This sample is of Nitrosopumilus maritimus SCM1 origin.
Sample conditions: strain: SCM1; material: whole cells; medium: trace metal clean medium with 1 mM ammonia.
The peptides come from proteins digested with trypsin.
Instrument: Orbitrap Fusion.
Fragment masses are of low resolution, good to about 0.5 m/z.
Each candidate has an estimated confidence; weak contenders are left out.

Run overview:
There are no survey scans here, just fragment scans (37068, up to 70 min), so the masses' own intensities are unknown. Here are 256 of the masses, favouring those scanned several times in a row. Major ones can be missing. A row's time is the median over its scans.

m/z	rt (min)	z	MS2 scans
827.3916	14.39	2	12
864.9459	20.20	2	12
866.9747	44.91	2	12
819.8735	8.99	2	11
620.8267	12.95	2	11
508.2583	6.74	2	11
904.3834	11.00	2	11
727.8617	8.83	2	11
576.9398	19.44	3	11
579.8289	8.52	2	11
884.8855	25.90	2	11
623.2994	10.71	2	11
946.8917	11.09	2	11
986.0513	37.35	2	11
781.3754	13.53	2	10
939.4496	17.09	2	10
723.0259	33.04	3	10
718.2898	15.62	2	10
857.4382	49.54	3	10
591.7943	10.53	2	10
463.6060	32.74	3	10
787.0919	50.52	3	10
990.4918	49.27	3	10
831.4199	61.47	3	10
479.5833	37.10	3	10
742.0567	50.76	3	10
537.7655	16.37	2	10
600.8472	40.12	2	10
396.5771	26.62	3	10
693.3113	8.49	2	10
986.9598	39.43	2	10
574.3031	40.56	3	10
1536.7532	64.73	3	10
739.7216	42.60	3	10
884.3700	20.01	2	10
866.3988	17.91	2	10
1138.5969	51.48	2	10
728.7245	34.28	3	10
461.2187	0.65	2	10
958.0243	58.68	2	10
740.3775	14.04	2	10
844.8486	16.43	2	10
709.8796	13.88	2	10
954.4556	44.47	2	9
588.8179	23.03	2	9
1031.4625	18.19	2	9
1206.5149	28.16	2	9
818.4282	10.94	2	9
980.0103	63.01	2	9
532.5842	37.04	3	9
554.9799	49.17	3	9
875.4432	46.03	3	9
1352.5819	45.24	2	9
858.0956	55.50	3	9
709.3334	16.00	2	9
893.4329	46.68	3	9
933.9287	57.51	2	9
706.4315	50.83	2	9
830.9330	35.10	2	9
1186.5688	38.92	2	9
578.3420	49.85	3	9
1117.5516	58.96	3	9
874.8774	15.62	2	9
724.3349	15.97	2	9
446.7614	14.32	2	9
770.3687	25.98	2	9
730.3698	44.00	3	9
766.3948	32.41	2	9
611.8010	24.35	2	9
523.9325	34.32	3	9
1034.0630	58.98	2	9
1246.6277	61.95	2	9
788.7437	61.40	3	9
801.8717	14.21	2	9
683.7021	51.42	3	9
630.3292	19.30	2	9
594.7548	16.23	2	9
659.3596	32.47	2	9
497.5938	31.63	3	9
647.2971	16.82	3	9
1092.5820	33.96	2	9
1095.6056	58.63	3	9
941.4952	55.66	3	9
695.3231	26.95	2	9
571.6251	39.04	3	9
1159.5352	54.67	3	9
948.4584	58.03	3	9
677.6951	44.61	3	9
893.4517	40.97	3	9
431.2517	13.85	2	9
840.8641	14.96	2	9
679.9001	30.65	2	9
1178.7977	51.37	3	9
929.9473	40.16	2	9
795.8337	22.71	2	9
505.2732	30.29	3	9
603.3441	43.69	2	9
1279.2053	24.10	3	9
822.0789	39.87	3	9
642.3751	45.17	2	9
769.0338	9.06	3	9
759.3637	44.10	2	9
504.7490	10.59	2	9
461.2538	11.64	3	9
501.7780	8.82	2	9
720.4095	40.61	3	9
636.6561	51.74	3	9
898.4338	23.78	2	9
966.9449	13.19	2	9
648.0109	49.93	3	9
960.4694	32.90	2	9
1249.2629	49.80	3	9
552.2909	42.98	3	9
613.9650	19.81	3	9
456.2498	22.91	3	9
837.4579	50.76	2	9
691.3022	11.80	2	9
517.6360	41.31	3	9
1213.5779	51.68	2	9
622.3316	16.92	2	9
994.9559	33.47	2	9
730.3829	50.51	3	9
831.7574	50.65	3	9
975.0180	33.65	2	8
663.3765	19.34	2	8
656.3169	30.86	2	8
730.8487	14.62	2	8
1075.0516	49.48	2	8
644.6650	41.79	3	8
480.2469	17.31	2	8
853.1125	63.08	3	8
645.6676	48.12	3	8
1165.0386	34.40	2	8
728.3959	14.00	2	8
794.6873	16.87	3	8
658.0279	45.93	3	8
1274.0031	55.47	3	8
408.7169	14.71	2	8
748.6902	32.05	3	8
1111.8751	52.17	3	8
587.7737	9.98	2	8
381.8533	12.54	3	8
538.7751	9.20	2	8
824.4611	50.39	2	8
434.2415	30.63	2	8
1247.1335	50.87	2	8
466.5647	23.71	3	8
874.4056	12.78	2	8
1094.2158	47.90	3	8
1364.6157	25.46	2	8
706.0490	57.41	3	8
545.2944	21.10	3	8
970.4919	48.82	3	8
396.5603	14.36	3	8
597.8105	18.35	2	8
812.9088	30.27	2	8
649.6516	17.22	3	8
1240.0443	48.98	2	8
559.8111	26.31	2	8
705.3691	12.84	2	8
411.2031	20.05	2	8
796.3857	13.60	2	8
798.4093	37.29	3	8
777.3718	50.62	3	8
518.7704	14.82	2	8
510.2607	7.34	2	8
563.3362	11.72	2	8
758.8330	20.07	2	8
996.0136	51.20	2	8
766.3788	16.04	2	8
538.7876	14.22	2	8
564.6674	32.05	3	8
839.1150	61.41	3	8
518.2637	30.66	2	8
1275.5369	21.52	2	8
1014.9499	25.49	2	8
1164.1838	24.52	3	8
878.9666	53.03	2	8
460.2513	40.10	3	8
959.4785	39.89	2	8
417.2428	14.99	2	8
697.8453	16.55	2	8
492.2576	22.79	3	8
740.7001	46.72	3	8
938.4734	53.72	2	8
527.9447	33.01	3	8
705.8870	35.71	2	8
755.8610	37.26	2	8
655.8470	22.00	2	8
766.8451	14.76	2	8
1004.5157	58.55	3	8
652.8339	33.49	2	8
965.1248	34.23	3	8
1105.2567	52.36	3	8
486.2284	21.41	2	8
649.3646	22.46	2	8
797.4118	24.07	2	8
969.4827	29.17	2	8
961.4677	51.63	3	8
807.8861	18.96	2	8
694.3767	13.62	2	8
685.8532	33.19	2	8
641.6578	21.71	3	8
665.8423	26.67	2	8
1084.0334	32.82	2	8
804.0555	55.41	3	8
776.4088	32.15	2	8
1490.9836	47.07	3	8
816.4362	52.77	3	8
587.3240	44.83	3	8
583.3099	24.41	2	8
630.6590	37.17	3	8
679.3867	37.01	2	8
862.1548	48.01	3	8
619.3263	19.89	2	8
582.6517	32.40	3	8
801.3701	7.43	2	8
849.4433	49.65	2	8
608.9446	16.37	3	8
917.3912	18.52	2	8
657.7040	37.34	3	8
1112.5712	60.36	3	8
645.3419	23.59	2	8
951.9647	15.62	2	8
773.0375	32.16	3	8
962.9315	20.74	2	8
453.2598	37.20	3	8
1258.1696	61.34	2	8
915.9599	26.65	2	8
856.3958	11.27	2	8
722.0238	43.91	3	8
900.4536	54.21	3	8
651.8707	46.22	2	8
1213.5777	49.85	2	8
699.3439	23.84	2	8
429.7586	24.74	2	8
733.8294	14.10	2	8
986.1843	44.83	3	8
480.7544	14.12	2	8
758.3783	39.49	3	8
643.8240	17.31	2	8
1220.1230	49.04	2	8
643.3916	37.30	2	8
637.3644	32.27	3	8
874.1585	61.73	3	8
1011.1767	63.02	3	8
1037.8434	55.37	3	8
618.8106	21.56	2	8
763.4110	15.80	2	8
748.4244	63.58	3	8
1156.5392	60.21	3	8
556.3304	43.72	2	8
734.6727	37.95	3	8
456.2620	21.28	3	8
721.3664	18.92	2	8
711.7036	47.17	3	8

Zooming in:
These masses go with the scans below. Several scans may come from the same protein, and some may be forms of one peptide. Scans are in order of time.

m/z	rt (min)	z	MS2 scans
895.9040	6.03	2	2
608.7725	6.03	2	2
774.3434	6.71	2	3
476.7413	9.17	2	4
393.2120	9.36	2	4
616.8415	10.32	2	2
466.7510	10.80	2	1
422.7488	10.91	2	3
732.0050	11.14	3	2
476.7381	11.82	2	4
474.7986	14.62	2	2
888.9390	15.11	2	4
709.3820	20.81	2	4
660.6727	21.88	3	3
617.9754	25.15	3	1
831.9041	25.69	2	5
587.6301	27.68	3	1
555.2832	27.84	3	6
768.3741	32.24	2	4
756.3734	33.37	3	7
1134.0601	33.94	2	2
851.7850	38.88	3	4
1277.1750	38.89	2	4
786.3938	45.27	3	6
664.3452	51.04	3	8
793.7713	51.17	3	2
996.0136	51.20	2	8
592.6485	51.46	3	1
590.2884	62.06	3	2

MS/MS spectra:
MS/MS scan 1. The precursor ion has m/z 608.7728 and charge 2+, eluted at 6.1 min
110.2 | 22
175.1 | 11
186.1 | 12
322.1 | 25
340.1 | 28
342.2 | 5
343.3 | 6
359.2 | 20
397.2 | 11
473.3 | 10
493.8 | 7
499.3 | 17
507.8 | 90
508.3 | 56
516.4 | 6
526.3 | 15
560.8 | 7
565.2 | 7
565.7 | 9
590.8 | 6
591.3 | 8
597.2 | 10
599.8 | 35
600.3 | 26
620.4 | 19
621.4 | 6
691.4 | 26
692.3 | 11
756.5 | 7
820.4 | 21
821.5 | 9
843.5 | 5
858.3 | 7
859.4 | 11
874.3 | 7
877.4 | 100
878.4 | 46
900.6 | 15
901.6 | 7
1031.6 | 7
Marked peaks:
ion	m/z
y8	877.4
y9++	507.8
y8 M+1	878.4
precursor-H2O++	599.8
b3	340.1
y6	691.4
b3-H2O	322.1
imm(H)	110.2
y7	820.4
y3	359.2
y5	620.4
b5	526.3
b2-NH3	186.1
a2 or y1	175.1
y8-H2O	859.4
y6 M+1	692.3
b4	397.2
b6	597.2
y4	473.3
y7 M+1	821.5
y10++	565.2
b8	858.3
y5 M+1	621.4
y3-NH3	342.2
Proposed sequence: SDHGEAFNPSR - 0.99
Protein: Multifunctional fusion protein (rpo1C, A9A460)

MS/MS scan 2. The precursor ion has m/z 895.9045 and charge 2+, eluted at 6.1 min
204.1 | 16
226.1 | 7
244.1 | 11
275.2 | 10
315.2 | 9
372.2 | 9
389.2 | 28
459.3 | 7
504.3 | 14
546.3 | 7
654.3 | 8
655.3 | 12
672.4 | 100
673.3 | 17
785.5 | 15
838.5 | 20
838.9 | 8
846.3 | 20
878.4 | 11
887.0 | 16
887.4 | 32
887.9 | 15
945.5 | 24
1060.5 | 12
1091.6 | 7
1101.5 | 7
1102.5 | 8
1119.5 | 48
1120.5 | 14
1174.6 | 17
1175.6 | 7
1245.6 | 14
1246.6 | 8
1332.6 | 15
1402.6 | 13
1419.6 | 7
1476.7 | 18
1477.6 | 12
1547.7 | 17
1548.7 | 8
Marked peaks:
ion	m/z
y7	672.4
b11	1119.5
y4	389.2
y9	945.5
b9	846.3
y17++	838.5
y15	1476.7
y7 M+1	673.3
y16	1547.7
y11	1174.6
y2	204.1
precursor-H2O++	887.0
y8	785.5
y13	1332.6
y12	1245.6
b11 M+1	1120.5
y5	504.3
b14	1402.6
y7-NH3	655.3
y10	1060.5
y15 M+1	1477.6
b2	244.1
y3	275.2
b3	315.2
b4	372.2
y12 M+1	1246.6
y16 M+1	1548.7
y7-H2O	654.3
b11-NH3	1102.5
b11-H2O	1101.5
b2-H2O	226.1
b6	546.3
a11	1091.6
y11 M+1	1175.6
y14	1419.6
b5	459.3
Proposed sequence: DKAGSSANDC[Carbamidomethyl]LPADNAGK - 0.99
Protein: Multifunctional fusion protein (rpo1C, A9A460)

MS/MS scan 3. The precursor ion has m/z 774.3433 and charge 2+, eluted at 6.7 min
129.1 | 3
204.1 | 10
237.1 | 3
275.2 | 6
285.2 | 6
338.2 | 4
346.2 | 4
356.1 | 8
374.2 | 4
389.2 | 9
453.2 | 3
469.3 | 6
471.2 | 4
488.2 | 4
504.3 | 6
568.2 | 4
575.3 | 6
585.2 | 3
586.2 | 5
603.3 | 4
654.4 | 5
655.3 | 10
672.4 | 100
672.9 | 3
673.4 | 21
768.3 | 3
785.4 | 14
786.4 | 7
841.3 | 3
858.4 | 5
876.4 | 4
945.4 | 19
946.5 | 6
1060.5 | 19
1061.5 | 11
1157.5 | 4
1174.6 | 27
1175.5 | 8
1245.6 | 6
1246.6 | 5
Compared with scan 2, this peptide measures about 243.12 Da lighter. The peaks in common include scan 2's y2, y4, y5, y7, y8, y9, y10 and y11. Shifted by that mass: scan 2's b9 to 603.3 (b7 here), b11 to 876.4 (b9 here).
Marked peaks:
ion	m/z
y7	672.4
y11	1174.6
y10	1060.5
y9	945.4
y8	785.4
y10 M+1	1061.5
y7-NH3	655.3
y2	204.1
y4	389.2
y11 M+1	1175.5
b5-H2O	356.1
y8 M+1	786.4
y5	504.3
b4-H2O	285.2
y9 M+1	946.5
b7-NH3	586.2
y7-H2O	654.4
b9-H2O	858.4
b6-NH3	471.2
b5	374.2
a5	346.2
b6	488.2
b9	876.4
y11-NH3	1157.5
b7	603.3
b7-H2O	585.2
y8-NH3	768.3
Proposed sequence: AGSSANDC[Carbamidomethyl]LPADNAGK - 0.99
Protein: Multifunctional fusion protein (rpo1C, A9A460)

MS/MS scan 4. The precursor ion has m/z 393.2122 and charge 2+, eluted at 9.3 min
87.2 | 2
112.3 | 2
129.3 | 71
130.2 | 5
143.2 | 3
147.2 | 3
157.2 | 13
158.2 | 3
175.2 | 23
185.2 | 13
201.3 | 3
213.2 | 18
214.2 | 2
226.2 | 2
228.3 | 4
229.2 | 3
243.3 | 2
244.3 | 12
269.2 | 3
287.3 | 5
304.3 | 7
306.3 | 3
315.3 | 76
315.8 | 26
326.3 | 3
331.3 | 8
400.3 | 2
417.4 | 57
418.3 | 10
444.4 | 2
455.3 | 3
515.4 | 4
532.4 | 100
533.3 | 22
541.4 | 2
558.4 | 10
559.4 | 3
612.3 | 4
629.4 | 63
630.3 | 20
Marked peaks:
ion	m/z
y4	532.4
y5++	315.3
a2	129.3
y5	629.4
y3	417.4
y1	175.2
y4 M+1	533.3
y5 M+1	630.3
b2	157.2
y3 M+1	418.3
y2	304.3
y2-NH3	287.3
y4-NH3	515.4
y5-NH3	612.3
y3-NH3	400.3
Proposed sequence: GVPDIER - 0.99
Protein: Multifunctional fusion protein (rpo1C, A9A460)

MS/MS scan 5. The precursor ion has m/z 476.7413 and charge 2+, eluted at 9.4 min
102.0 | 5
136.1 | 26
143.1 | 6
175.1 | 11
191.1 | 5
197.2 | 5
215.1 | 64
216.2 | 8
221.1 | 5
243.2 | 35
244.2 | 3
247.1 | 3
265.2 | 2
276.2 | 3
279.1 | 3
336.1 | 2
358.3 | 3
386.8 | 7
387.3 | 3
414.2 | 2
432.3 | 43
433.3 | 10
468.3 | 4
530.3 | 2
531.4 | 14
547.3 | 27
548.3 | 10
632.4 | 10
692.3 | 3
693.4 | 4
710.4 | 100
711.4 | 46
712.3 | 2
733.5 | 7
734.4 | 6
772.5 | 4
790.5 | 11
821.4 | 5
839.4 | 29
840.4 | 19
Marked peaks:
ion	m/z
y6	710.4
a2	215.1
y6 M+1	711.4
y4	432.3
b2	243.2
y7	839.4
y5	547.3
imm(Y)	136.1
y7 M+1	840.4
y1	175.1
y5 M+1	548.3
y4 M+1	433.3
y7-H2O	821.4
y6-NH3	693.4
y6-H2O	692.3
y3-NH3	358.3
y4-H2O	414.2
y5-NH3	530.3
Proposed sequence: LEYDGTVR - 0.99
Protein: Multifunctional fusion protein (rpo1C, A9A460)

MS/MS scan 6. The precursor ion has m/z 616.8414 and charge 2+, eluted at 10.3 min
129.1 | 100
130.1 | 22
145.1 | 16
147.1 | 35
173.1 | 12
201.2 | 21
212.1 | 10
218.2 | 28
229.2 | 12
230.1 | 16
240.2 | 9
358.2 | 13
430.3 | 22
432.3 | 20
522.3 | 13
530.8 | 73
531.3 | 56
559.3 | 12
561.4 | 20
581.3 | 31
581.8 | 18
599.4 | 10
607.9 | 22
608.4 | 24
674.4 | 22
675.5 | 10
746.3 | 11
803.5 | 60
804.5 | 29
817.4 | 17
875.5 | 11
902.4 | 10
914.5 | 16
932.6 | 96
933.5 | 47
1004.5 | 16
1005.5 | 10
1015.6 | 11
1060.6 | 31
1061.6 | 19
Marked peaks:
ion	m/z
y1-H2O	129.1
y8	932.6
y9++	530.8
y7	803.5
y8 M+1	933.5
y1	147.1
y9	1060.6
y10++	581.3
y7 M+1	804.5
y2	218.2
precursor-H2O++	607.9
y6	674.4
b4	430.3
y2-NH3	201.2
y5	561.4
y4	432.3
y9 M+1	1061.6
y8-H2O	914.5
a2	145.1
b5	559.3
b2	173.1
b9	1015.6
y6 M+1	675.5
b8	902.4
Proposed sequence: ATKEEIETLAK - 0.99
Protein: Multifunctional fusion protein (rpo1C, A9A460)

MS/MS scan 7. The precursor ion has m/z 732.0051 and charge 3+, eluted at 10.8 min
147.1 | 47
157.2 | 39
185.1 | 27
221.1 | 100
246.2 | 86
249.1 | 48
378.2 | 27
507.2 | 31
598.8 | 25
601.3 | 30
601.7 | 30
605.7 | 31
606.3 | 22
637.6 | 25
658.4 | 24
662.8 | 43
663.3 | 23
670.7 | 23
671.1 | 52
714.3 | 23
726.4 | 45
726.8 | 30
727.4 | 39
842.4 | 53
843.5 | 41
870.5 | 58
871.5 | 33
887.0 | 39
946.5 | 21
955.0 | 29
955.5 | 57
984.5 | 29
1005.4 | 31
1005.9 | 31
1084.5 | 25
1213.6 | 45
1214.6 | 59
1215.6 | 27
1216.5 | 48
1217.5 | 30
Marked peaks:
ion	m/z
y2	246.2
y11	1214.6
y8	870.5
y17+++	671.1
y1	147.1
precursor-H2O+++	726.4
b11++	662.8
a2	157.2
y8 M+1	871.5
y17++	1005.4
b10++	605.7
b16+++	601.7
y9	984.5
y16++	955.0
y11 M+1	1215.6
b2	185.1
y11-H2O++	598.8
y6	658.4
b6	714.3
Proposed sequence: ALTHYQEHDDNPDAHGFVK - 0.99
Protein: Multifunctional fusion protein (rpo1C, A9A460)

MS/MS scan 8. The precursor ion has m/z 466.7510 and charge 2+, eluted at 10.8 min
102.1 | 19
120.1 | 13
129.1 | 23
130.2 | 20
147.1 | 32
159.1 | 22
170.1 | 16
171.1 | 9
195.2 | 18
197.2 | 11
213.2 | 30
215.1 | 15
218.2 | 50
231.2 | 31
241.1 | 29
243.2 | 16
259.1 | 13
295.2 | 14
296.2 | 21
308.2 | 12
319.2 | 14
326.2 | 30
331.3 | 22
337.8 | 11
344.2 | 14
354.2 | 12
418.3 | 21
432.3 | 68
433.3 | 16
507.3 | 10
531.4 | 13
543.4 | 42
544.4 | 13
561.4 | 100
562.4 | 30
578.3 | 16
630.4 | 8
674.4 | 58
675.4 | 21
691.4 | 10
Compared with scan 6, the neutral mass is about 300.18 Da lighter. Recurring here: that scan's y1, y2, y4, y5 and y6. Shifted by that mass: scan 6's b5 to 259.1 (b2 here).
Marked peaks:
ion	m/z
y5	561.4
y4	432.3
y6	674.4
y2	218.2
y1	147.1
a2	231.2
y5 M+1	562.4
b2-H2O	241.1
y1-H2O	129.1
y3	331.3
y6 M+1	675.4
a1	102.1
y4 M+1	433.3
a3	344.2
b2	259.1
b3-H2O	354.2
y6++	337.8
Proposed sequence: EEIETLAK - 0.99
Protein: Multifunctional fusion protein (rpo1C, A9A460)

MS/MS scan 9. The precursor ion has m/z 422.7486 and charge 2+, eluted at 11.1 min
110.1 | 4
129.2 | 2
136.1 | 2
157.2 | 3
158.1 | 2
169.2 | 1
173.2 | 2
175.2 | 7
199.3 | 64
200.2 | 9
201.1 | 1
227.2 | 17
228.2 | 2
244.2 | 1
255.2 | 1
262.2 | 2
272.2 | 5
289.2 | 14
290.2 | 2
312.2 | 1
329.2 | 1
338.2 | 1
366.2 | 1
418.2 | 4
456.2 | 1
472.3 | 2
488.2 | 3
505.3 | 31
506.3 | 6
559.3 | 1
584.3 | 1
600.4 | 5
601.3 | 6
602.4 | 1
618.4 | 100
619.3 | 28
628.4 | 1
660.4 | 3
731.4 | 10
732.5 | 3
Marked peaks:
ion	m/z
y5	618.4
a2	199.3
y4	505.3
y5 M+1	619.3
b2	227.2
y2	289.2
y6	731.4
y1	175.2
y4 M+1	506.3
y5-NH3	601.3
y5-H2O	600.4
y2-NH3	272.2
y3	418.2
y6 M+1	732.5
y4-NH3	488.2
y1-H2O	157.2
y5-NH3 M+1	602.4
Proposed sequence: LILSENR - 0.99
Protein: Multifunctional fusion protein (rpo1C, A9A460)

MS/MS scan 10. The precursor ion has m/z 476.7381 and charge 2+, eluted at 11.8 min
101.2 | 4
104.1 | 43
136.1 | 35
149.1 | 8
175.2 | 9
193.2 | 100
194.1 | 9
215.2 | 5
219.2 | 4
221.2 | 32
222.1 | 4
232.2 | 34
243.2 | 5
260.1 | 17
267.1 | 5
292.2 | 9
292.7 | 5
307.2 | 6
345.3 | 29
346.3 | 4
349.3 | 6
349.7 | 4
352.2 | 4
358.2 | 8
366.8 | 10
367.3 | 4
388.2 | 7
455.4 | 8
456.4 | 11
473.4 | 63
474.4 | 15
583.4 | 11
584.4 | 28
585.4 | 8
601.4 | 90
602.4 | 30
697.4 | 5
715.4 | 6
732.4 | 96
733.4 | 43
Marked peaks:
ion	m/z
a2	193.2
y6	732.4
y5	601.4
y4	473.4
imm(M)	104.1
y6 M+1	733.4
imm(Y)	136.1
y2	232.2
b2	221.2
y5 M+1	602.4
y3	345.3
y5-NH3	584.4
y4 M+1	474.4
y4-NH3	456.4
y5-H2O	583.4
y6++	366.8
y1	175.2
y4-H2O	455.4
y5-NH3 M+1	585.4
y6-NH3	715.4
y2-NH3	215.2
b3	352.2
Proposed sequence: GYMQQIGR - 0.99
Protein: Multifunctional fusion protein (rpo1C, A9A460)

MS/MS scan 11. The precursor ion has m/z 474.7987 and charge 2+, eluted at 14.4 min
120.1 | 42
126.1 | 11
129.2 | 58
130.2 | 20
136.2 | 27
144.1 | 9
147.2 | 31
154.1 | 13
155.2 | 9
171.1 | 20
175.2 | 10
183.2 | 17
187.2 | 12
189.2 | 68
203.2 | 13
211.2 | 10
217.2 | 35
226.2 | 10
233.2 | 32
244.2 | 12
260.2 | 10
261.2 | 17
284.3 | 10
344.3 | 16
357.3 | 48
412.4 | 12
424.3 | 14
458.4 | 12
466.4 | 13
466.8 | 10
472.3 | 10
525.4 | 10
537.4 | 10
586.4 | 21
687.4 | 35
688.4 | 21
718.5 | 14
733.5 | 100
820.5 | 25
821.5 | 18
Marked peaks:
ion	m/z
y1-H2O	129.2
y1	147.2
imm(Y)	136.2
y7	820.5
y2	261.2
y3	424.3
b4	412.4
y2-NH3	244.2
y4	537.4
b5	525.4
Proposed sequence: KGLLLYNK - 0.99
Protein: Multifunctional fusion protein (rpo1C, A9A460)

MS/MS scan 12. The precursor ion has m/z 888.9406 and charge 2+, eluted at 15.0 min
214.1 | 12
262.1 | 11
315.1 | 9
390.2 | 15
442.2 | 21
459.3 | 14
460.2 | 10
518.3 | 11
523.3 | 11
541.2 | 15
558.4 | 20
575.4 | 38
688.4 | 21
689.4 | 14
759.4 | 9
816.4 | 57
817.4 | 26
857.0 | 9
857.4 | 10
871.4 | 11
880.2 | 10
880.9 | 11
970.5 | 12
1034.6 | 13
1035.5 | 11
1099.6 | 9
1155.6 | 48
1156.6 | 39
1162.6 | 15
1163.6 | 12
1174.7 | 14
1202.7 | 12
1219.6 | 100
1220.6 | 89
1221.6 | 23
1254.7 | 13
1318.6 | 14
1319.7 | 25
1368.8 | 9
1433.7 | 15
Marked peaks:
ion	m/z
y12	1219.6
y12 M+1	1220.6
y8	816.4
y5	575.4
y8 M+1	817.4
b5-NH3	442.2
y6	688.4
b6	558.4
y3	390.2
y11	1162.6
b6-NH3	541.2
y13	1318.6
b5	459.3
y10	1034.6
b3-H2O	214.1
y11 M+1	1163.6
b13	1202.7
y4	518.3
y2	262.1
y10 M+1	1035.5
precursor-H2O++	880.2
y7	759.4
Proposed sequence: GSSLNVGQM[Oxidation]AGALGQQSR - 0.99
Protein: Multifunctional fusion protein (rpo1C, A9A460)

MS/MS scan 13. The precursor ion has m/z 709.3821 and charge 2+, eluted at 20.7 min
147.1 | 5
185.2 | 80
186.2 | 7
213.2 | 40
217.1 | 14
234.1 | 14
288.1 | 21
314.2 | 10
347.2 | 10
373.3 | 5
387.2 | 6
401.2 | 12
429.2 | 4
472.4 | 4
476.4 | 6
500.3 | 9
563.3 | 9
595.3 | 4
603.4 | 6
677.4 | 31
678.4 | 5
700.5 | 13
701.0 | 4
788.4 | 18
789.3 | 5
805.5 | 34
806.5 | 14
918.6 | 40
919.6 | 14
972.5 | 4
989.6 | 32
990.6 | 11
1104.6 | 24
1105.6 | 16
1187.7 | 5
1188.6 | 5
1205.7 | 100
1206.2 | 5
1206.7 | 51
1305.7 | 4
Marked peaks:
ion	m/z
y11	1205.7
a2	185.2
y8	918.6
b2	213.2
y7	805.5
y9	989.6
y6	677.4
y10	1104.6
y7-NH3	788.4
y10 M+1	1105.6
y8 M+1	919.6
y2	234.1
y7 M+1	806.5
y2-NH3	217.1
precursor-H2O++	700.5
a4	401.2
y9 M+1	990.6
y3	347.2
b3	314.2
y5	563.3
b5	500.3
y11++	603.4
y4	476.4
y11-H2O	1187.7
y1	147.1
y7-NH3 M+1	789.3
y6 M+1	678.4
y9-NH3	972.5
b4	429.2
b6-H2O	595.3
a5	472.4
Proposed sequence: LVTDALQNSELSK - 0.99
Protein: Multifunctional fusion protein (rpo1C, A9A460)

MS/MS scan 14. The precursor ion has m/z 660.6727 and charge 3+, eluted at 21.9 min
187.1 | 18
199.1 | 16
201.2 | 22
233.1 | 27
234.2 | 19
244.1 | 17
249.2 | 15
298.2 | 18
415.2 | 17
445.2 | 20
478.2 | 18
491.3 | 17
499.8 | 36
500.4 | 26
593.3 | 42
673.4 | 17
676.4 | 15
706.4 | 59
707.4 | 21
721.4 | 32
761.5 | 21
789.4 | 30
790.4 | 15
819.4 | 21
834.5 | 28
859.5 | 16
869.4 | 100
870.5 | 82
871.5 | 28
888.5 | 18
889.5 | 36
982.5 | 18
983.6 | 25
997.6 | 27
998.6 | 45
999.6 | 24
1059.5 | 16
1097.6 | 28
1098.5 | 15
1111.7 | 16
Marked peaks:
ion	m/z
y7	869.4
y6	706.4
b9	998.6
y5	593.3
b9++	499.8
y9	1097.6
b9 M+1	999.6
y6 M+1	707.4
y2	234.2
y8	982.5
y4	478.2
b10	1111.7
y9 M+1	1098.5
Proposed sequence: KKPVTPTMDIYLDDESK - 0.90
Protein: Multifunctional fusion protein (rpo1C, A9A460)

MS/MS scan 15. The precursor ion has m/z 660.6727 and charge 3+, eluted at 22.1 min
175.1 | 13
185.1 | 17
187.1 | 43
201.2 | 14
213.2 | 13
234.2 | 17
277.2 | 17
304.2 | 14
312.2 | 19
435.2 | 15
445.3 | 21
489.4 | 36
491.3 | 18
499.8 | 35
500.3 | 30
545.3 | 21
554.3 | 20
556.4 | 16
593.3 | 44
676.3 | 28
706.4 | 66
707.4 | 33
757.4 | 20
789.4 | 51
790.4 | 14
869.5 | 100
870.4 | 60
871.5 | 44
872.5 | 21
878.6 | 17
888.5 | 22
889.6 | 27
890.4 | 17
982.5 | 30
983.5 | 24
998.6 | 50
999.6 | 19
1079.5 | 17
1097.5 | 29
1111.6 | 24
The same precursor as scan 14 and at about the same time. Shared peaks include scan 14's b9++, b10, y2, y5, y6, y7, y8 and y9.
Marked peaks:
ion	m/z
y7	869.5
y6	706.4
y7 M+1	870.4
b9	998.6
y5	593.3
b9++	499.8
y6 M+1	707.4
y8	982.5
y9	1097.5
y8 M+1	983.5
b10	1111.6
b5	554.3
b9 M+1	999.6
y9-H2O	1079.5
y2	234.2
b10++	556.4
Proposed sequence: KKPVTPTMDIYLDDESK - 0.90
Protein: Multifunctional fusion protein (rpo1C, A9A460)

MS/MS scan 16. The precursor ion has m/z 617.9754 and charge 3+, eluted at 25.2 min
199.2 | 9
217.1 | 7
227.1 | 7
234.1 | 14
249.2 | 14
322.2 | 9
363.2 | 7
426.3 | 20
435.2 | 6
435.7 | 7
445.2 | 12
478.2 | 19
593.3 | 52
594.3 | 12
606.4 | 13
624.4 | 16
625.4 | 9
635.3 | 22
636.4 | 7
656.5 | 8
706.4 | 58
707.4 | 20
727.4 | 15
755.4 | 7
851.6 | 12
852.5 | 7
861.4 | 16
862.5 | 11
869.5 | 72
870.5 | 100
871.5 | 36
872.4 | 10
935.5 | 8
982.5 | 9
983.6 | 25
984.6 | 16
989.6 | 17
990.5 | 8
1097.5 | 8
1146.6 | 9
Relative to scan 14, this peptide measures about 128.09 Da lighter. Recurring here: that scan's y2, y4, y5, y6, y7, y8 and y9. Moved by the same mass: that scan's b9 to 870.5 (b8 here), b10 to 983.6 (b9 here).
Marked peaks:
ion	m/z
b8	870.5
y7	869.5
y6	706.4
y5	593.3
b8 M+1	871.5
b9	983.6
b4	426.3
y6 M+1	707.4
y4	478.2
b6	624.4
b9 M+1	984.6
a7	727.4
y2	234.1
b6-H2O	606.4
y5 M+1	594.3
b10	1146.6
b6 M+1	625.4
y8	982.5
y11-H2O++	656.5
y9	1097.5
y3	363.2
y2-NH3	217.1
y7++	435.2
Proposed sequence: KPVTPTMDIYLDDESK - 0.99
Protein: Multifunctional fusion protein (rpo1C, A9A460)

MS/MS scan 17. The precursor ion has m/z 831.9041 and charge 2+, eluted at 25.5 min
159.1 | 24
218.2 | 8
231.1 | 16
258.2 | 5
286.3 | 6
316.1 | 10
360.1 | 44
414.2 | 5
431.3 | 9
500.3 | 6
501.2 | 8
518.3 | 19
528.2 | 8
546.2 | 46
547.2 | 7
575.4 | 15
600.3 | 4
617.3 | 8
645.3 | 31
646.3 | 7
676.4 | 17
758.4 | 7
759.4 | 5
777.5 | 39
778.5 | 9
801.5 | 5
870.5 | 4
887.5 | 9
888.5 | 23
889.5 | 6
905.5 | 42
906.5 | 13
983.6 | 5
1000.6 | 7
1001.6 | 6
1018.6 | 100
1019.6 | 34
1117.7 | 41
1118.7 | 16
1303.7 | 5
Marked peaks:
ion	m/z
y10	1018.6
b4	546.2
b3	360.1
y9	905.5
y11	1117.7
y8	777.5
y10 M+1	1019.6
b5	645.3
imm(W)	159.1
y9-NH3	888.5
y5	518.3
y7	676.4
y11 M+1	1118.7
b2	231.1
y6	575.4
y9 M+1	906.5
y8 M+1	778.5
y9-H2O	887.5
y4	431.3
y2	218.2
a5	617.3
b4-H2O	528.2
b4 M+1	547.2
b5 M+1	646.3
b6	758.4
y10-H2O	1000.6
y9-NH3 M+1	889.5
y5-H2O	500.3
y12	1303.7
y4-NH3	414.2
Proposed sequence: DDEWVIQTTGSNVAK - 0.99
Protein: Multifunctional fusion protein (rpo1C, A9A460)

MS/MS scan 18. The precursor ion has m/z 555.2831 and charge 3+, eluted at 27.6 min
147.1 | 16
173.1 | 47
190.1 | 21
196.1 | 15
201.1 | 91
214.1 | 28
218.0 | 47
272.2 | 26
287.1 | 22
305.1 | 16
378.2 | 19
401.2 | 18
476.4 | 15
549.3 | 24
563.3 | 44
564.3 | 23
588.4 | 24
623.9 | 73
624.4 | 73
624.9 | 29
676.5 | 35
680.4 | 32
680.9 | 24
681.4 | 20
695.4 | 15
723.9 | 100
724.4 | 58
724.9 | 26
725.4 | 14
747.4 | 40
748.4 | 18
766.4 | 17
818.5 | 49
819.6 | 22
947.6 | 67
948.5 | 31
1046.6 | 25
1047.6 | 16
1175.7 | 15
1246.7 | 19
Marked peaks:
ion	m/z
y14++	723.9
y12++	623.9
y9	947.6
y8	818.5
b2	218.0
y5	563.3
y7	747.4
y6	676.5
y13++	680.4
y9 M+1	948.5
y10	1046.6
precursor-H2O+++	549.3
y11++	588.4
b3-H2O	287.1
y8 M+1	819.6
a2	190.1
y12	1246.7
y7 M+1	748.4
y10 M+1	1047.6
y1	147.1
b3	305.1
y4	476.4
y11	1175.7
b14++	695.4
Proposed sequence: GC[Carbamidomethyl]SIAEVEAALSSNKK - 0.99
Protein: Multifunctional fusion protein (rpo1C, A9A460)

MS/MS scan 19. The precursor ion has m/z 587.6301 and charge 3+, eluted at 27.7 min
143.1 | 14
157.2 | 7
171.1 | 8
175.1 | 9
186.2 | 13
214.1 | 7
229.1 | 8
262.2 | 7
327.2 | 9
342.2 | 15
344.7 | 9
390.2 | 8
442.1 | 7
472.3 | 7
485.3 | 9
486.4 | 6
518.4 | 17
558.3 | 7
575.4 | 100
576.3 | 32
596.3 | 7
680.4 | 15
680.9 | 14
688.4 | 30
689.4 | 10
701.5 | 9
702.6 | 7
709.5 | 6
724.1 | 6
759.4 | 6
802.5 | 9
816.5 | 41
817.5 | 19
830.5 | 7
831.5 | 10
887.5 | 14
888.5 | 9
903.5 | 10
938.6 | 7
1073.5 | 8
Against scan 12, the neutral mass is about 16.00 Da lighter. Shared peaks include that scan's y2, y3, y4, y5, y6, y7 and y8.
Marked peaks:
ion	m/z
y5	575.4
y8	816.5
y5 M+1	576.3
y6	688.4
y8 M+1	817.5
y4	518.4
y9	887.5
y6 M+1	689.4
y9 M+1	888.5
y6++	344.7
y1	175.1
b4-H2O	327.2
y3	390.2
b12	1073.5
y1-H2O	157.2
b3-H2O	214.1
b5-NH3	442.1
y2	262.2
y7	759.4
Proposed sequence: GSSLNVGQMAGALGQQSR - 0.99
Protein: Multifunctional fusion protein (rpo1C, A9A460)

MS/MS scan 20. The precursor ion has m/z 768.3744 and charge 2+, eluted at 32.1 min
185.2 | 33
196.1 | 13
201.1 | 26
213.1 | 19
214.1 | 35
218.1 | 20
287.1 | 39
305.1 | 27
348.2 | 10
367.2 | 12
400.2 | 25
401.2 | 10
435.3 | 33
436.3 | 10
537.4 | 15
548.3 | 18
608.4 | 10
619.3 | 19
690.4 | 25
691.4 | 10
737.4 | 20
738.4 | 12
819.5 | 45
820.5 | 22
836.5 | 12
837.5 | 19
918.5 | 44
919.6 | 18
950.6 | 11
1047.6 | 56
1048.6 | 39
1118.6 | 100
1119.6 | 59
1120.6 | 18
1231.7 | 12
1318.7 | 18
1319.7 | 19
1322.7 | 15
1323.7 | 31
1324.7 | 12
Against scan 18, the neutral mass is about 128.09 Da lighter. Shared peaks include that scan's b2 and b3. Moved by the same mass: scan 18's y4 to 348.2 (y3 here), y5 to 435.3 (y4 here), y6 to 548.3 (y5 here), y7 to 619.3 (y6 here), y8 to 690.4 (y7 here).
Marked peaks:
ion	m/z
y11	1118.6
y11 M+1	1119.6
y10	1047.6
y8	819.5
y9	918.5
y10 M+1	1048.6
b3-H2O	287.1
y4	435.3
b3	305.1
b2-NH3	201.1
y7	690.4
b4-H2O	400.2
y8 M+1	820.5
b2	218.1
y6	619.3
y5	548.3
y13	1318.7
y9 M+1	919.6
y12	1231.7
y7 M+1	691.4
y4 M+1	436.3
y3	348.2
Proposed sequence: GC[Carbamidomethyl]SIAEVEAALSSNK - 0.99
Protein: Multifunctional fusion protein (rpo1C, A9A460)

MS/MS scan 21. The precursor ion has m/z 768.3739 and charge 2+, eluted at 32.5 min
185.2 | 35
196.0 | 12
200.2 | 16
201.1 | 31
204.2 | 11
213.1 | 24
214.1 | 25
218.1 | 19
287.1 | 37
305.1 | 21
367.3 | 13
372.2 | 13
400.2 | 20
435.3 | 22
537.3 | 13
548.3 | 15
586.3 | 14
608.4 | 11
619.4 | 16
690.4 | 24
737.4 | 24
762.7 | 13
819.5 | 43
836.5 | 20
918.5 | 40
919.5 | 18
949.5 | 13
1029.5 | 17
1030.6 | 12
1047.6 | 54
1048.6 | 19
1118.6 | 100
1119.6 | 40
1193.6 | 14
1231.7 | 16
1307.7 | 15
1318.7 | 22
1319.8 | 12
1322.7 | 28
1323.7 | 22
The same precursor as scan 20 and at about the same time. Shared peaks include scan 20's y6, y7, y8, y9, y10, y11, y12 and y13.
Marked peaks:
ion	m/z
y11	1118.6
y10	1047.6
y8	819.5
y9	918.5
y11 M+1	1119.6
b3-H2O	287.1
y7	690.4
y4	435.3
y13	1318.7
b3	305.1
b4-H2O	400.2
y10 M+1	1048.6
b2	218.1
y9 M+1	919.5
y10-H2O	1029.5
y12	1231.7
b2-H2O	200.2
y6	619.4
y5	548.3
y13 M+1	1319.8
Proposed sequence: GC[Carbamidomethyl]SIAEVEAALSSNK - 0.99
Protein: Multifunctional fusion protein (rpo1C, A9A460)

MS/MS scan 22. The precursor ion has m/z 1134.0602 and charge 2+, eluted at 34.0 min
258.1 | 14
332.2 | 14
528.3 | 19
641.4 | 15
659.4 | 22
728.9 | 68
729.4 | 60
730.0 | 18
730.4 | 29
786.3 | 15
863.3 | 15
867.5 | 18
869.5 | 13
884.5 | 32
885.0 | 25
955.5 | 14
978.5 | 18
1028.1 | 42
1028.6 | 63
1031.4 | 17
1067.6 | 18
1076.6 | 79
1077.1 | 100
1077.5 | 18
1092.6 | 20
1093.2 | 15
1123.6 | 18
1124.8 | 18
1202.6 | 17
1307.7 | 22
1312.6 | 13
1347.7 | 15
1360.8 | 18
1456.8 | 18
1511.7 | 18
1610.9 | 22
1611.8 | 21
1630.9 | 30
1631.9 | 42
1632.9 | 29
Marked peaks:
ion	m/z
y19++	1076.6
y18++	1028.1
b8	884.5
y6	659.4
y14	1610.9
b11	1307.7
y14 M+1	1611.8
b8-NH3	867.5
y10	1123.6
y19-H2O++	1067.6
y13	1511.7
b9	1031.4
y6-H2O	641.4
b12-NH3	1347.7
b3-H2O	332.2
y2-NH3	258.1
Proposed sequence: DPHGHIVQFLYGEDGIDVQK - 0.90
Protein: Multifunctional fusion protein (rpo1C, A9A460)

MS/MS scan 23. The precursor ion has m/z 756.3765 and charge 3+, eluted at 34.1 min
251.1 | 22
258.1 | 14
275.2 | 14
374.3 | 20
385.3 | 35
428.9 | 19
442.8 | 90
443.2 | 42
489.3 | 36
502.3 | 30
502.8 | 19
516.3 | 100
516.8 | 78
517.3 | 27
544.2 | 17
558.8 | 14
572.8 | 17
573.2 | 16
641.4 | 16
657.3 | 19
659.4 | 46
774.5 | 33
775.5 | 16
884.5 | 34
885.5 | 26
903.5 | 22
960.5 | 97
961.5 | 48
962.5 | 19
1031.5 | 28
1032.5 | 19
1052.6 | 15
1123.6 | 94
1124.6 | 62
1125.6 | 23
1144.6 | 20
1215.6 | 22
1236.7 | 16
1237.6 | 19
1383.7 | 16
The same neutral mass as scan 22, at another charge and at about the same time. The peaks in common include scan 22's b8, b9, y6 and y10.
Marked peaks:
ion	m/z
b9++ or a5	516.3
y9	960.5
y10	1123.6
b8++	442.8
y10 M+1	1124.6
y9 M+1	961.5
y6	659.4
y4	489.3
b8	884.5
y7	774.5
b9	1031.5
y8	903.5
y3	374.3
b10	1144.6
b9 M+1	1032.5
b6	657.3
b10++	572.8
b5	544.2
y6-H2O	641.4
y12	1383.7
y7 M+1	775.5
y11	1236.7
y2-NH3	258.1
y2	275.2
Proposed sequence: DPHGHIVQFLYGEDGIDVQK - 0.99
Protein: Multifunctional fusion protein (rpo1C, A9A460)

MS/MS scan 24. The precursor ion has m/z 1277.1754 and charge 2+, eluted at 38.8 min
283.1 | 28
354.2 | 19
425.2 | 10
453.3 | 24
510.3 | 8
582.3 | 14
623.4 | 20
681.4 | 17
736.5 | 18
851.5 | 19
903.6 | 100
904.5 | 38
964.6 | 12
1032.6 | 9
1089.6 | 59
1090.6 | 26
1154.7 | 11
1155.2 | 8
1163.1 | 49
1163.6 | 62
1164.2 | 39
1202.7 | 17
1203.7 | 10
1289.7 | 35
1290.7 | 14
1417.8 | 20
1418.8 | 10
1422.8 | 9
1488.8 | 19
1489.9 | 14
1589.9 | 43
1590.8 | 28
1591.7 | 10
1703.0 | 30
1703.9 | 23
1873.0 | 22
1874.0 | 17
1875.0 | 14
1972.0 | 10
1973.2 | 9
Marked peaks:
ion	m/z
y8	903.6
y23++	1163.6
y10	1089.6
y15	1589.9
y8 M+1	904.5
y12	1289.7
y16	1703.0
y15 M+1	1590.8
y10 M+1	1090.6
y16 M+1	1703.9
y18	1873.0
y13	1417.8
y14	1488.8
b9	851.5
y18 M+1	1874.0
b7	681.4
y11	1202.7
y14 M+1	1489.9
b6	582.3
y12 M+1	1290.7
b10	964.6
y11 M+1	1203.7
y19	1972.0
y13 M+1	1418.8
y9	1032.6
y19 M+1	1973.2
Proposed sequence: VEPGQAVGIITAQSIGEPGTQMTLR - 0.99
Protein: Multifunctional fusion protein (rpo1C, A9A460)

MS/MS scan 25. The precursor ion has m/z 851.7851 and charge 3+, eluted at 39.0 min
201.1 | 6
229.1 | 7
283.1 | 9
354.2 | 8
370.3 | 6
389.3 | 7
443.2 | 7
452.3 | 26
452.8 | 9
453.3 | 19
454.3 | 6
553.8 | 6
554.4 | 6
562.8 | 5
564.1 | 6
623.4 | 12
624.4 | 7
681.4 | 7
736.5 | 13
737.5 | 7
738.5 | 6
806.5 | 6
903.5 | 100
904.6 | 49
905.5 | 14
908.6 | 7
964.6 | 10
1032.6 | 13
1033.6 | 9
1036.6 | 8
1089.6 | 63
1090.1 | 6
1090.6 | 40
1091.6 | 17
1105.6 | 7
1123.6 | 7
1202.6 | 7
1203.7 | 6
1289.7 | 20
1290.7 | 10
The same neutral mass as scan 24, in a different charge state and at about the same time. Recurring here: that scan's b7, b10, y8, y9, y10, y11 and y12.
Marked peaks:
ion	m/z
y8	903.5
y10	1089.6
y8 M+1	904.6
y8++	452.3
y12	1289.7
y9	1032.6
b10	964.6
y12 M+1	1290.7
y9 M+1	1033.6
y3	389.3
b7	681.4
b2	229.1
y17++	908.6
y22-H2O++	1105.6
y11	1202.6
y7	806.5
y11 M+1	1203.7
a6	554.4
a2	201.1
b8	738.5
Proposed sequence: VEPGQAVGIITAQSIGEPGTQMTLR - 0.90
Protein: Multifunctional fusion protein (rpo1C, A9A460)

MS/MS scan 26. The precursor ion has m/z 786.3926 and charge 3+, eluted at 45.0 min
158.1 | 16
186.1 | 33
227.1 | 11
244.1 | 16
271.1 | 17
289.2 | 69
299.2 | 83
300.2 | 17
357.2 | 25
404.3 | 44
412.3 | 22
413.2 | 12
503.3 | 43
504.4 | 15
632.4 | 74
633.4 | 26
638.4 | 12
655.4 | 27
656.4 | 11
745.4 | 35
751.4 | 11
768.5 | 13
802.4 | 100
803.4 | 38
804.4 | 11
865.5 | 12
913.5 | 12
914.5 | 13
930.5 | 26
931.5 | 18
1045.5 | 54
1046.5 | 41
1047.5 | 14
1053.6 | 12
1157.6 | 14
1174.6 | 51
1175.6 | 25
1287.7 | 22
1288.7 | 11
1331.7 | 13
Marked peaks:
ion	m/z
y7	802.4
b3	299.2
y5	632.4
y2	289.2
y9	1045.5
y10	1174.6
y3	404.3
y4	503.3
y9 M+1	1046.5
y7 M+1	803.4
y6	745.4
b2	186.1
b6	655.4
y5 M+1	633.4
y8	930.5
y10 M+1	1175.6
b4	412.3
y11	1287.7
y8 M+1	931.5
y2-H2O or a3	271.1
a2 or y1-NH3	158.1
y4 M+1	504.4
y10-NH3	1157.6
b7	768.5
b10-NH3	1053.6
b6-NH3	638.4
b8-NH3	865.5
y8-NH3	913.5
y11 M+1	1288.7
b6 M+1	656.4
b7-NH3	751.4
Proposed sequence: NALINELNSTLEDQGLEVDNR - 0.99
Protein: Multifunctional fusion protein (rpo1C, A9A460)

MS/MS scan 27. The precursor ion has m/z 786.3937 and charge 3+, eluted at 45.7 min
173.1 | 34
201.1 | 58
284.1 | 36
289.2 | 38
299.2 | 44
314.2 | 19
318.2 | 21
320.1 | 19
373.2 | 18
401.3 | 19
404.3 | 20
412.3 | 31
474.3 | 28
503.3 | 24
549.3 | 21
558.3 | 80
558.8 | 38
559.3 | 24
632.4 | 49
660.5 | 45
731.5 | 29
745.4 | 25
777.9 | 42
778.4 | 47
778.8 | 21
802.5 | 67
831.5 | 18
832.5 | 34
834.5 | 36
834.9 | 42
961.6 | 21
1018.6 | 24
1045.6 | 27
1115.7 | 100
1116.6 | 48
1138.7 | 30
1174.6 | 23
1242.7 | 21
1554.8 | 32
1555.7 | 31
The same precursor as scan 26. Shared peaks include scan 26's y2, y3, y4, y5, y6, y7, y9 and y10.
Marked peaks:
ion	m/z
y7	802.5
y5	632.4
b14++	778.4
b3	299.2
y2	289.2
b4	412.3
y9	1045.6
y6	745.4
y4	503.3
y10	1174.6
y3	404.3
y6++	373.2
Proposed sequence: NALINELNSTLEDQGLEVDNR - 0.99
Protein: Multifunctional fusion protein (rpo1C, A9A460)

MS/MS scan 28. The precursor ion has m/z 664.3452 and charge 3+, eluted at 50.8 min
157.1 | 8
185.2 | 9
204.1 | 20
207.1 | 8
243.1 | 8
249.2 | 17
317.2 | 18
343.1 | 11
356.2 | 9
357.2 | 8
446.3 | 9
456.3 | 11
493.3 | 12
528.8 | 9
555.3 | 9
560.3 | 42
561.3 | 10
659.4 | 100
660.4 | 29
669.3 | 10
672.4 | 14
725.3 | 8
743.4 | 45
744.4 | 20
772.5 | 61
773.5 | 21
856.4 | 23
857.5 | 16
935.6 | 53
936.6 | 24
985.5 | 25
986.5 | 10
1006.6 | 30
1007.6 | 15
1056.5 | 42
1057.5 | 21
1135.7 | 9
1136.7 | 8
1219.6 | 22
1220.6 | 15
Marked peaks:
ion	m/z
y6	659.4
y7	772.5
y8	935.6
b7	743.4
y5	560.3
b10	1056.5
y9	1006.6
b9	985.5
y8 M+1	936.6
b8	856.4
b11	1219.6
b10 M+1	1057.5
y2	204.1
b7 M+1	744.4
y3 or b3	317.2
b8 M+1	857.5
y9 M+1	1007.6
b11 M+1	1220.6
b6	672.4
b9++	493.3
y5 M+1	561.3
b9 M+1	986.5
y10	1135.7
b10++	528.8
y4	446.3
b7-H2O or y13++	725.3
y10 M+1	1136.7
Proposed sequence: GMKPEEALEAYIVNELGK - 0.99
Protein: Multifunctional fusion protein (rpo1C, A9A460)

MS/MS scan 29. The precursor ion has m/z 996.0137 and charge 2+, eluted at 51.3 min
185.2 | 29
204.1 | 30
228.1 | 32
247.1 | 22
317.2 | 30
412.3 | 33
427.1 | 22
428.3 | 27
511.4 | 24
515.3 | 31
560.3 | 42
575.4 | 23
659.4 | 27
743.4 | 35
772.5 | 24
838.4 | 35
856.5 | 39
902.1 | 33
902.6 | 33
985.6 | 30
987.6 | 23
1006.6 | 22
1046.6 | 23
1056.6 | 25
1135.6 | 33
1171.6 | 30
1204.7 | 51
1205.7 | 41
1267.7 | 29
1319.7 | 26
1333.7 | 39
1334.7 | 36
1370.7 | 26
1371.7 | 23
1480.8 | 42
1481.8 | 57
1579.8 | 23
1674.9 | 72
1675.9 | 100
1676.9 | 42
The same neutral mass as scan 28, at another charge. Shared peaks include scan 28's b9, b10, y2, y5, y6, y7, y9 and y10.
Marked peaks:
ion	m/z
y15	1674.9
y5	560.3
b8	856.5
b7	743.4
y16++	902.1
y10	1135.6
a5	515.3
b9	985.6
y2	204.1
b3 or y3	317.2
y4-H2O	428.3
y6	659.4
y12	1319.7
b10	1056.6
y7	772.5
y9	1006.6
Proposed sequence: GMKPEEALEAYIVNELGK - 0.99
Protein: Multifunctional fusion protein (rpo1C, A9A460)

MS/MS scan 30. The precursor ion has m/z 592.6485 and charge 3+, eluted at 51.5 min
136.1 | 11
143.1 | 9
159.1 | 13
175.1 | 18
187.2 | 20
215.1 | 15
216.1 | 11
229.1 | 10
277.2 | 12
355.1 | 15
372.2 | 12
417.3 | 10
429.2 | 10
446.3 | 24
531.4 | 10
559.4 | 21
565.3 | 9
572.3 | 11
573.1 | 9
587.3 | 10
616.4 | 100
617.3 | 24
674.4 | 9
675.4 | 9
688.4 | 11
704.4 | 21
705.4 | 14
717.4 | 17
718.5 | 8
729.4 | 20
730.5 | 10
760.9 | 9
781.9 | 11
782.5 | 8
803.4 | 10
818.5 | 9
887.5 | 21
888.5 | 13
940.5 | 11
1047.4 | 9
Marked peaks:
ion	m/z
y6	616.4
y6 M+1	617.3
y4	446.3
y5	559.4
y9	887.5
y7	729.4
y1	175.1
y9 M+1	888.5
y10-H2O	940.5
b6-NH3	688.4
y2-NH3	229.1
b4	429.2
b7	818.5
y13++	674.4
b10	1047.4
Proposed sequence: TNNVFEIAGTLGIEAAR - 0.99
Protein: Multifunctional fusion protein (rpo1C, A9A460)

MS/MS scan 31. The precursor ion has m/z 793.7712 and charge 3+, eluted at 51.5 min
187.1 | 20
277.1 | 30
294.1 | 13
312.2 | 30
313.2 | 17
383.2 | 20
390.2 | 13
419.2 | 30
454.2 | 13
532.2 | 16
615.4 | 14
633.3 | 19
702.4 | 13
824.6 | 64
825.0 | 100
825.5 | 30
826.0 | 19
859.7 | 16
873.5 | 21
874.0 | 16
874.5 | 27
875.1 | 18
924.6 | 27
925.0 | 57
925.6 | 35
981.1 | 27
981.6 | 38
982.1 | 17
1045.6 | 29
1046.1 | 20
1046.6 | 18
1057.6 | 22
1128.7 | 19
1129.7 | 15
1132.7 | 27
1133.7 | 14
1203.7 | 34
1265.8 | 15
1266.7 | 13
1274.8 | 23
Marked peaks:
ion	m/z
y16++	824.6
b4	419.2
y20++	1045.6
y18++	924.6
y19++	981.1
y10	1057.6
y8	873.5
y11	1128.7
b6 or y12++	633.3
b5	532.2
y17++	874.0
y12	1265.8
y11 M+1	1129.7
b6-H2O	615.4
y12 M+1	1266.7
Proposed sequence: AAFEITVPTIAHAALGGEIEQLK - 0.90
Protein: Multifunctional fusion protein (rpo1C, A9A460)

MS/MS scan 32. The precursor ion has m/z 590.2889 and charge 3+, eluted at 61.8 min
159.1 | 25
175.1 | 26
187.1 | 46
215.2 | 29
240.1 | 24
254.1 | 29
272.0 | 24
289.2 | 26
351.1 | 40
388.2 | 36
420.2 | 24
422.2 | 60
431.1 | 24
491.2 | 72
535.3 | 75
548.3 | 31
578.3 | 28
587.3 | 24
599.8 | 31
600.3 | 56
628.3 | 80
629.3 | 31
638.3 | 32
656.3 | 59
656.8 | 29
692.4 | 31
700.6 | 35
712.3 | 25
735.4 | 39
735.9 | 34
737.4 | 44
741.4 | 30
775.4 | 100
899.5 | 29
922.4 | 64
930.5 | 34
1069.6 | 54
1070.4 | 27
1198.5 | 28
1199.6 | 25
Marked peaks:
ion	m/z
y7	775.4
y6	628.3
y9++	535.3
y5	491.2
y8	922.4
y11++	656.3
y10++	600.3
y9	1069.6
b2	187.1
y13++	735.4
y7++	388.2
y6 M+1	629.3
y2-NH3	215.2
y10	1198.5
y9 M+1	1070.4
y1	175.1
y3	289.2
a2	159.1
y10 M+1	1199.6
a3 or y3-NH3	272.0
y4	420.2
Proposed sequence: EGLSALEFFFHAMGGR - 0.99
Protein: Multifunctional fusion protein (rpo1C, A9A460)

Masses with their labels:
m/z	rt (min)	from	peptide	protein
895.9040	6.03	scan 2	DKAGSSANDC[Carbamidomethyl]LPADNAGK	rpo1C
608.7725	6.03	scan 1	SDHGEAFNPSR	rpo1C
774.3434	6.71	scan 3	AGSSANDC[Carbamidomethyl]LPADNAGK	rpo1C
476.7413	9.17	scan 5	LEYDGTVR	rpo1C
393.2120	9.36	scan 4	GVPDIER	rpo1C
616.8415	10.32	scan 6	ATKEEIETLAK	rpo1C
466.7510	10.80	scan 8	EEIETLAK	rpo1C
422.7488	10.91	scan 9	LILSENR	rpo1C
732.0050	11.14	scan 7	ALTHYQEHDDNPDAHGFVK	rpo1C
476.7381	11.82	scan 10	GYMQQIGR	rpo1C
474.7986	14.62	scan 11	KGLLLYNK	rpo1C
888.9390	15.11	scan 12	GSSLNVGQM[Oxidation]AGALGQQSR	rpo1C
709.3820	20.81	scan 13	LVTDALQNSELSK	rpo1C
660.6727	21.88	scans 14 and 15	KKPVTPTMDIYLDDESK	rpo1C
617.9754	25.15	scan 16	KPVTPTMDIYLDDESK	rpo1C
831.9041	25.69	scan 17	DDEWVIQTTGSNVAK	rpo1C
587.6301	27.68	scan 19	GSSLNVGQMAGALGQQSR	rpo1C
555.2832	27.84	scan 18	GC[Carbamidomethyl]SIAEVEAALSSNKK	rpo1C
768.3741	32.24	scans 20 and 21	GC[Carbamidomethyl]SIAEVEAALSSNK	rpo1C
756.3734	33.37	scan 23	DPHGHIVQFLYGEDGIDVQK	rpo1C
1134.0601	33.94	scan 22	DPHGHIVQFLYGEDGIDVQK	rpo1C
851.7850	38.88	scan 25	VEPGQAVGIITAQSIGEPGTQMTLR	rpo1C
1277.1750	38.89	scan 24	VEPGQAVGIITAQSIGEPGTQMTLR	rpo1C
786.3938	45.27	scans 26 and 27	NALINELNSTLEDQGLEVDNR	rpo1C
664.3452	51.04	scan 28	GMKPEEALEAYIVNELGK	rpo1C
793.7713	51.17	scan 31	AAFEITVPTIAHAALGGEIEQLK	rpo1C
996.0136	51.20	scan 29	GMKPEEALEAYIVNELGK	rpo1C
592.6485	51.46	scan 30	TNNVFEIAGTLGIEAAR	rpo1C
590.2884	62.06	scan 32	EGLSALEFFFHAMGGR	rpo1C

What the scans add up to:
- Scans 1, 2, 3, 4, 5, 6, 7, 8, 9, 10, 11, 12, 13, 14, 15, 16, 17, 18, 19, 20, 21, 22, 23, 24, 25, 26, 27, 28, 29, 30, 31 and 32: 25 peptides of Multifunctional fusion protein (rpo1C, A9A460). These scans cover residues 686-703, 706-723, 732-749, 762-780, 785-800, 829-867, 881-891, 904-916, 925-932, 935-959, 986-1002, 1037-1043, 1048-1063, 1100-1106, 1113-1127, 1141-1178, 1191-1198 and 1212-1234 of its 1263 residues.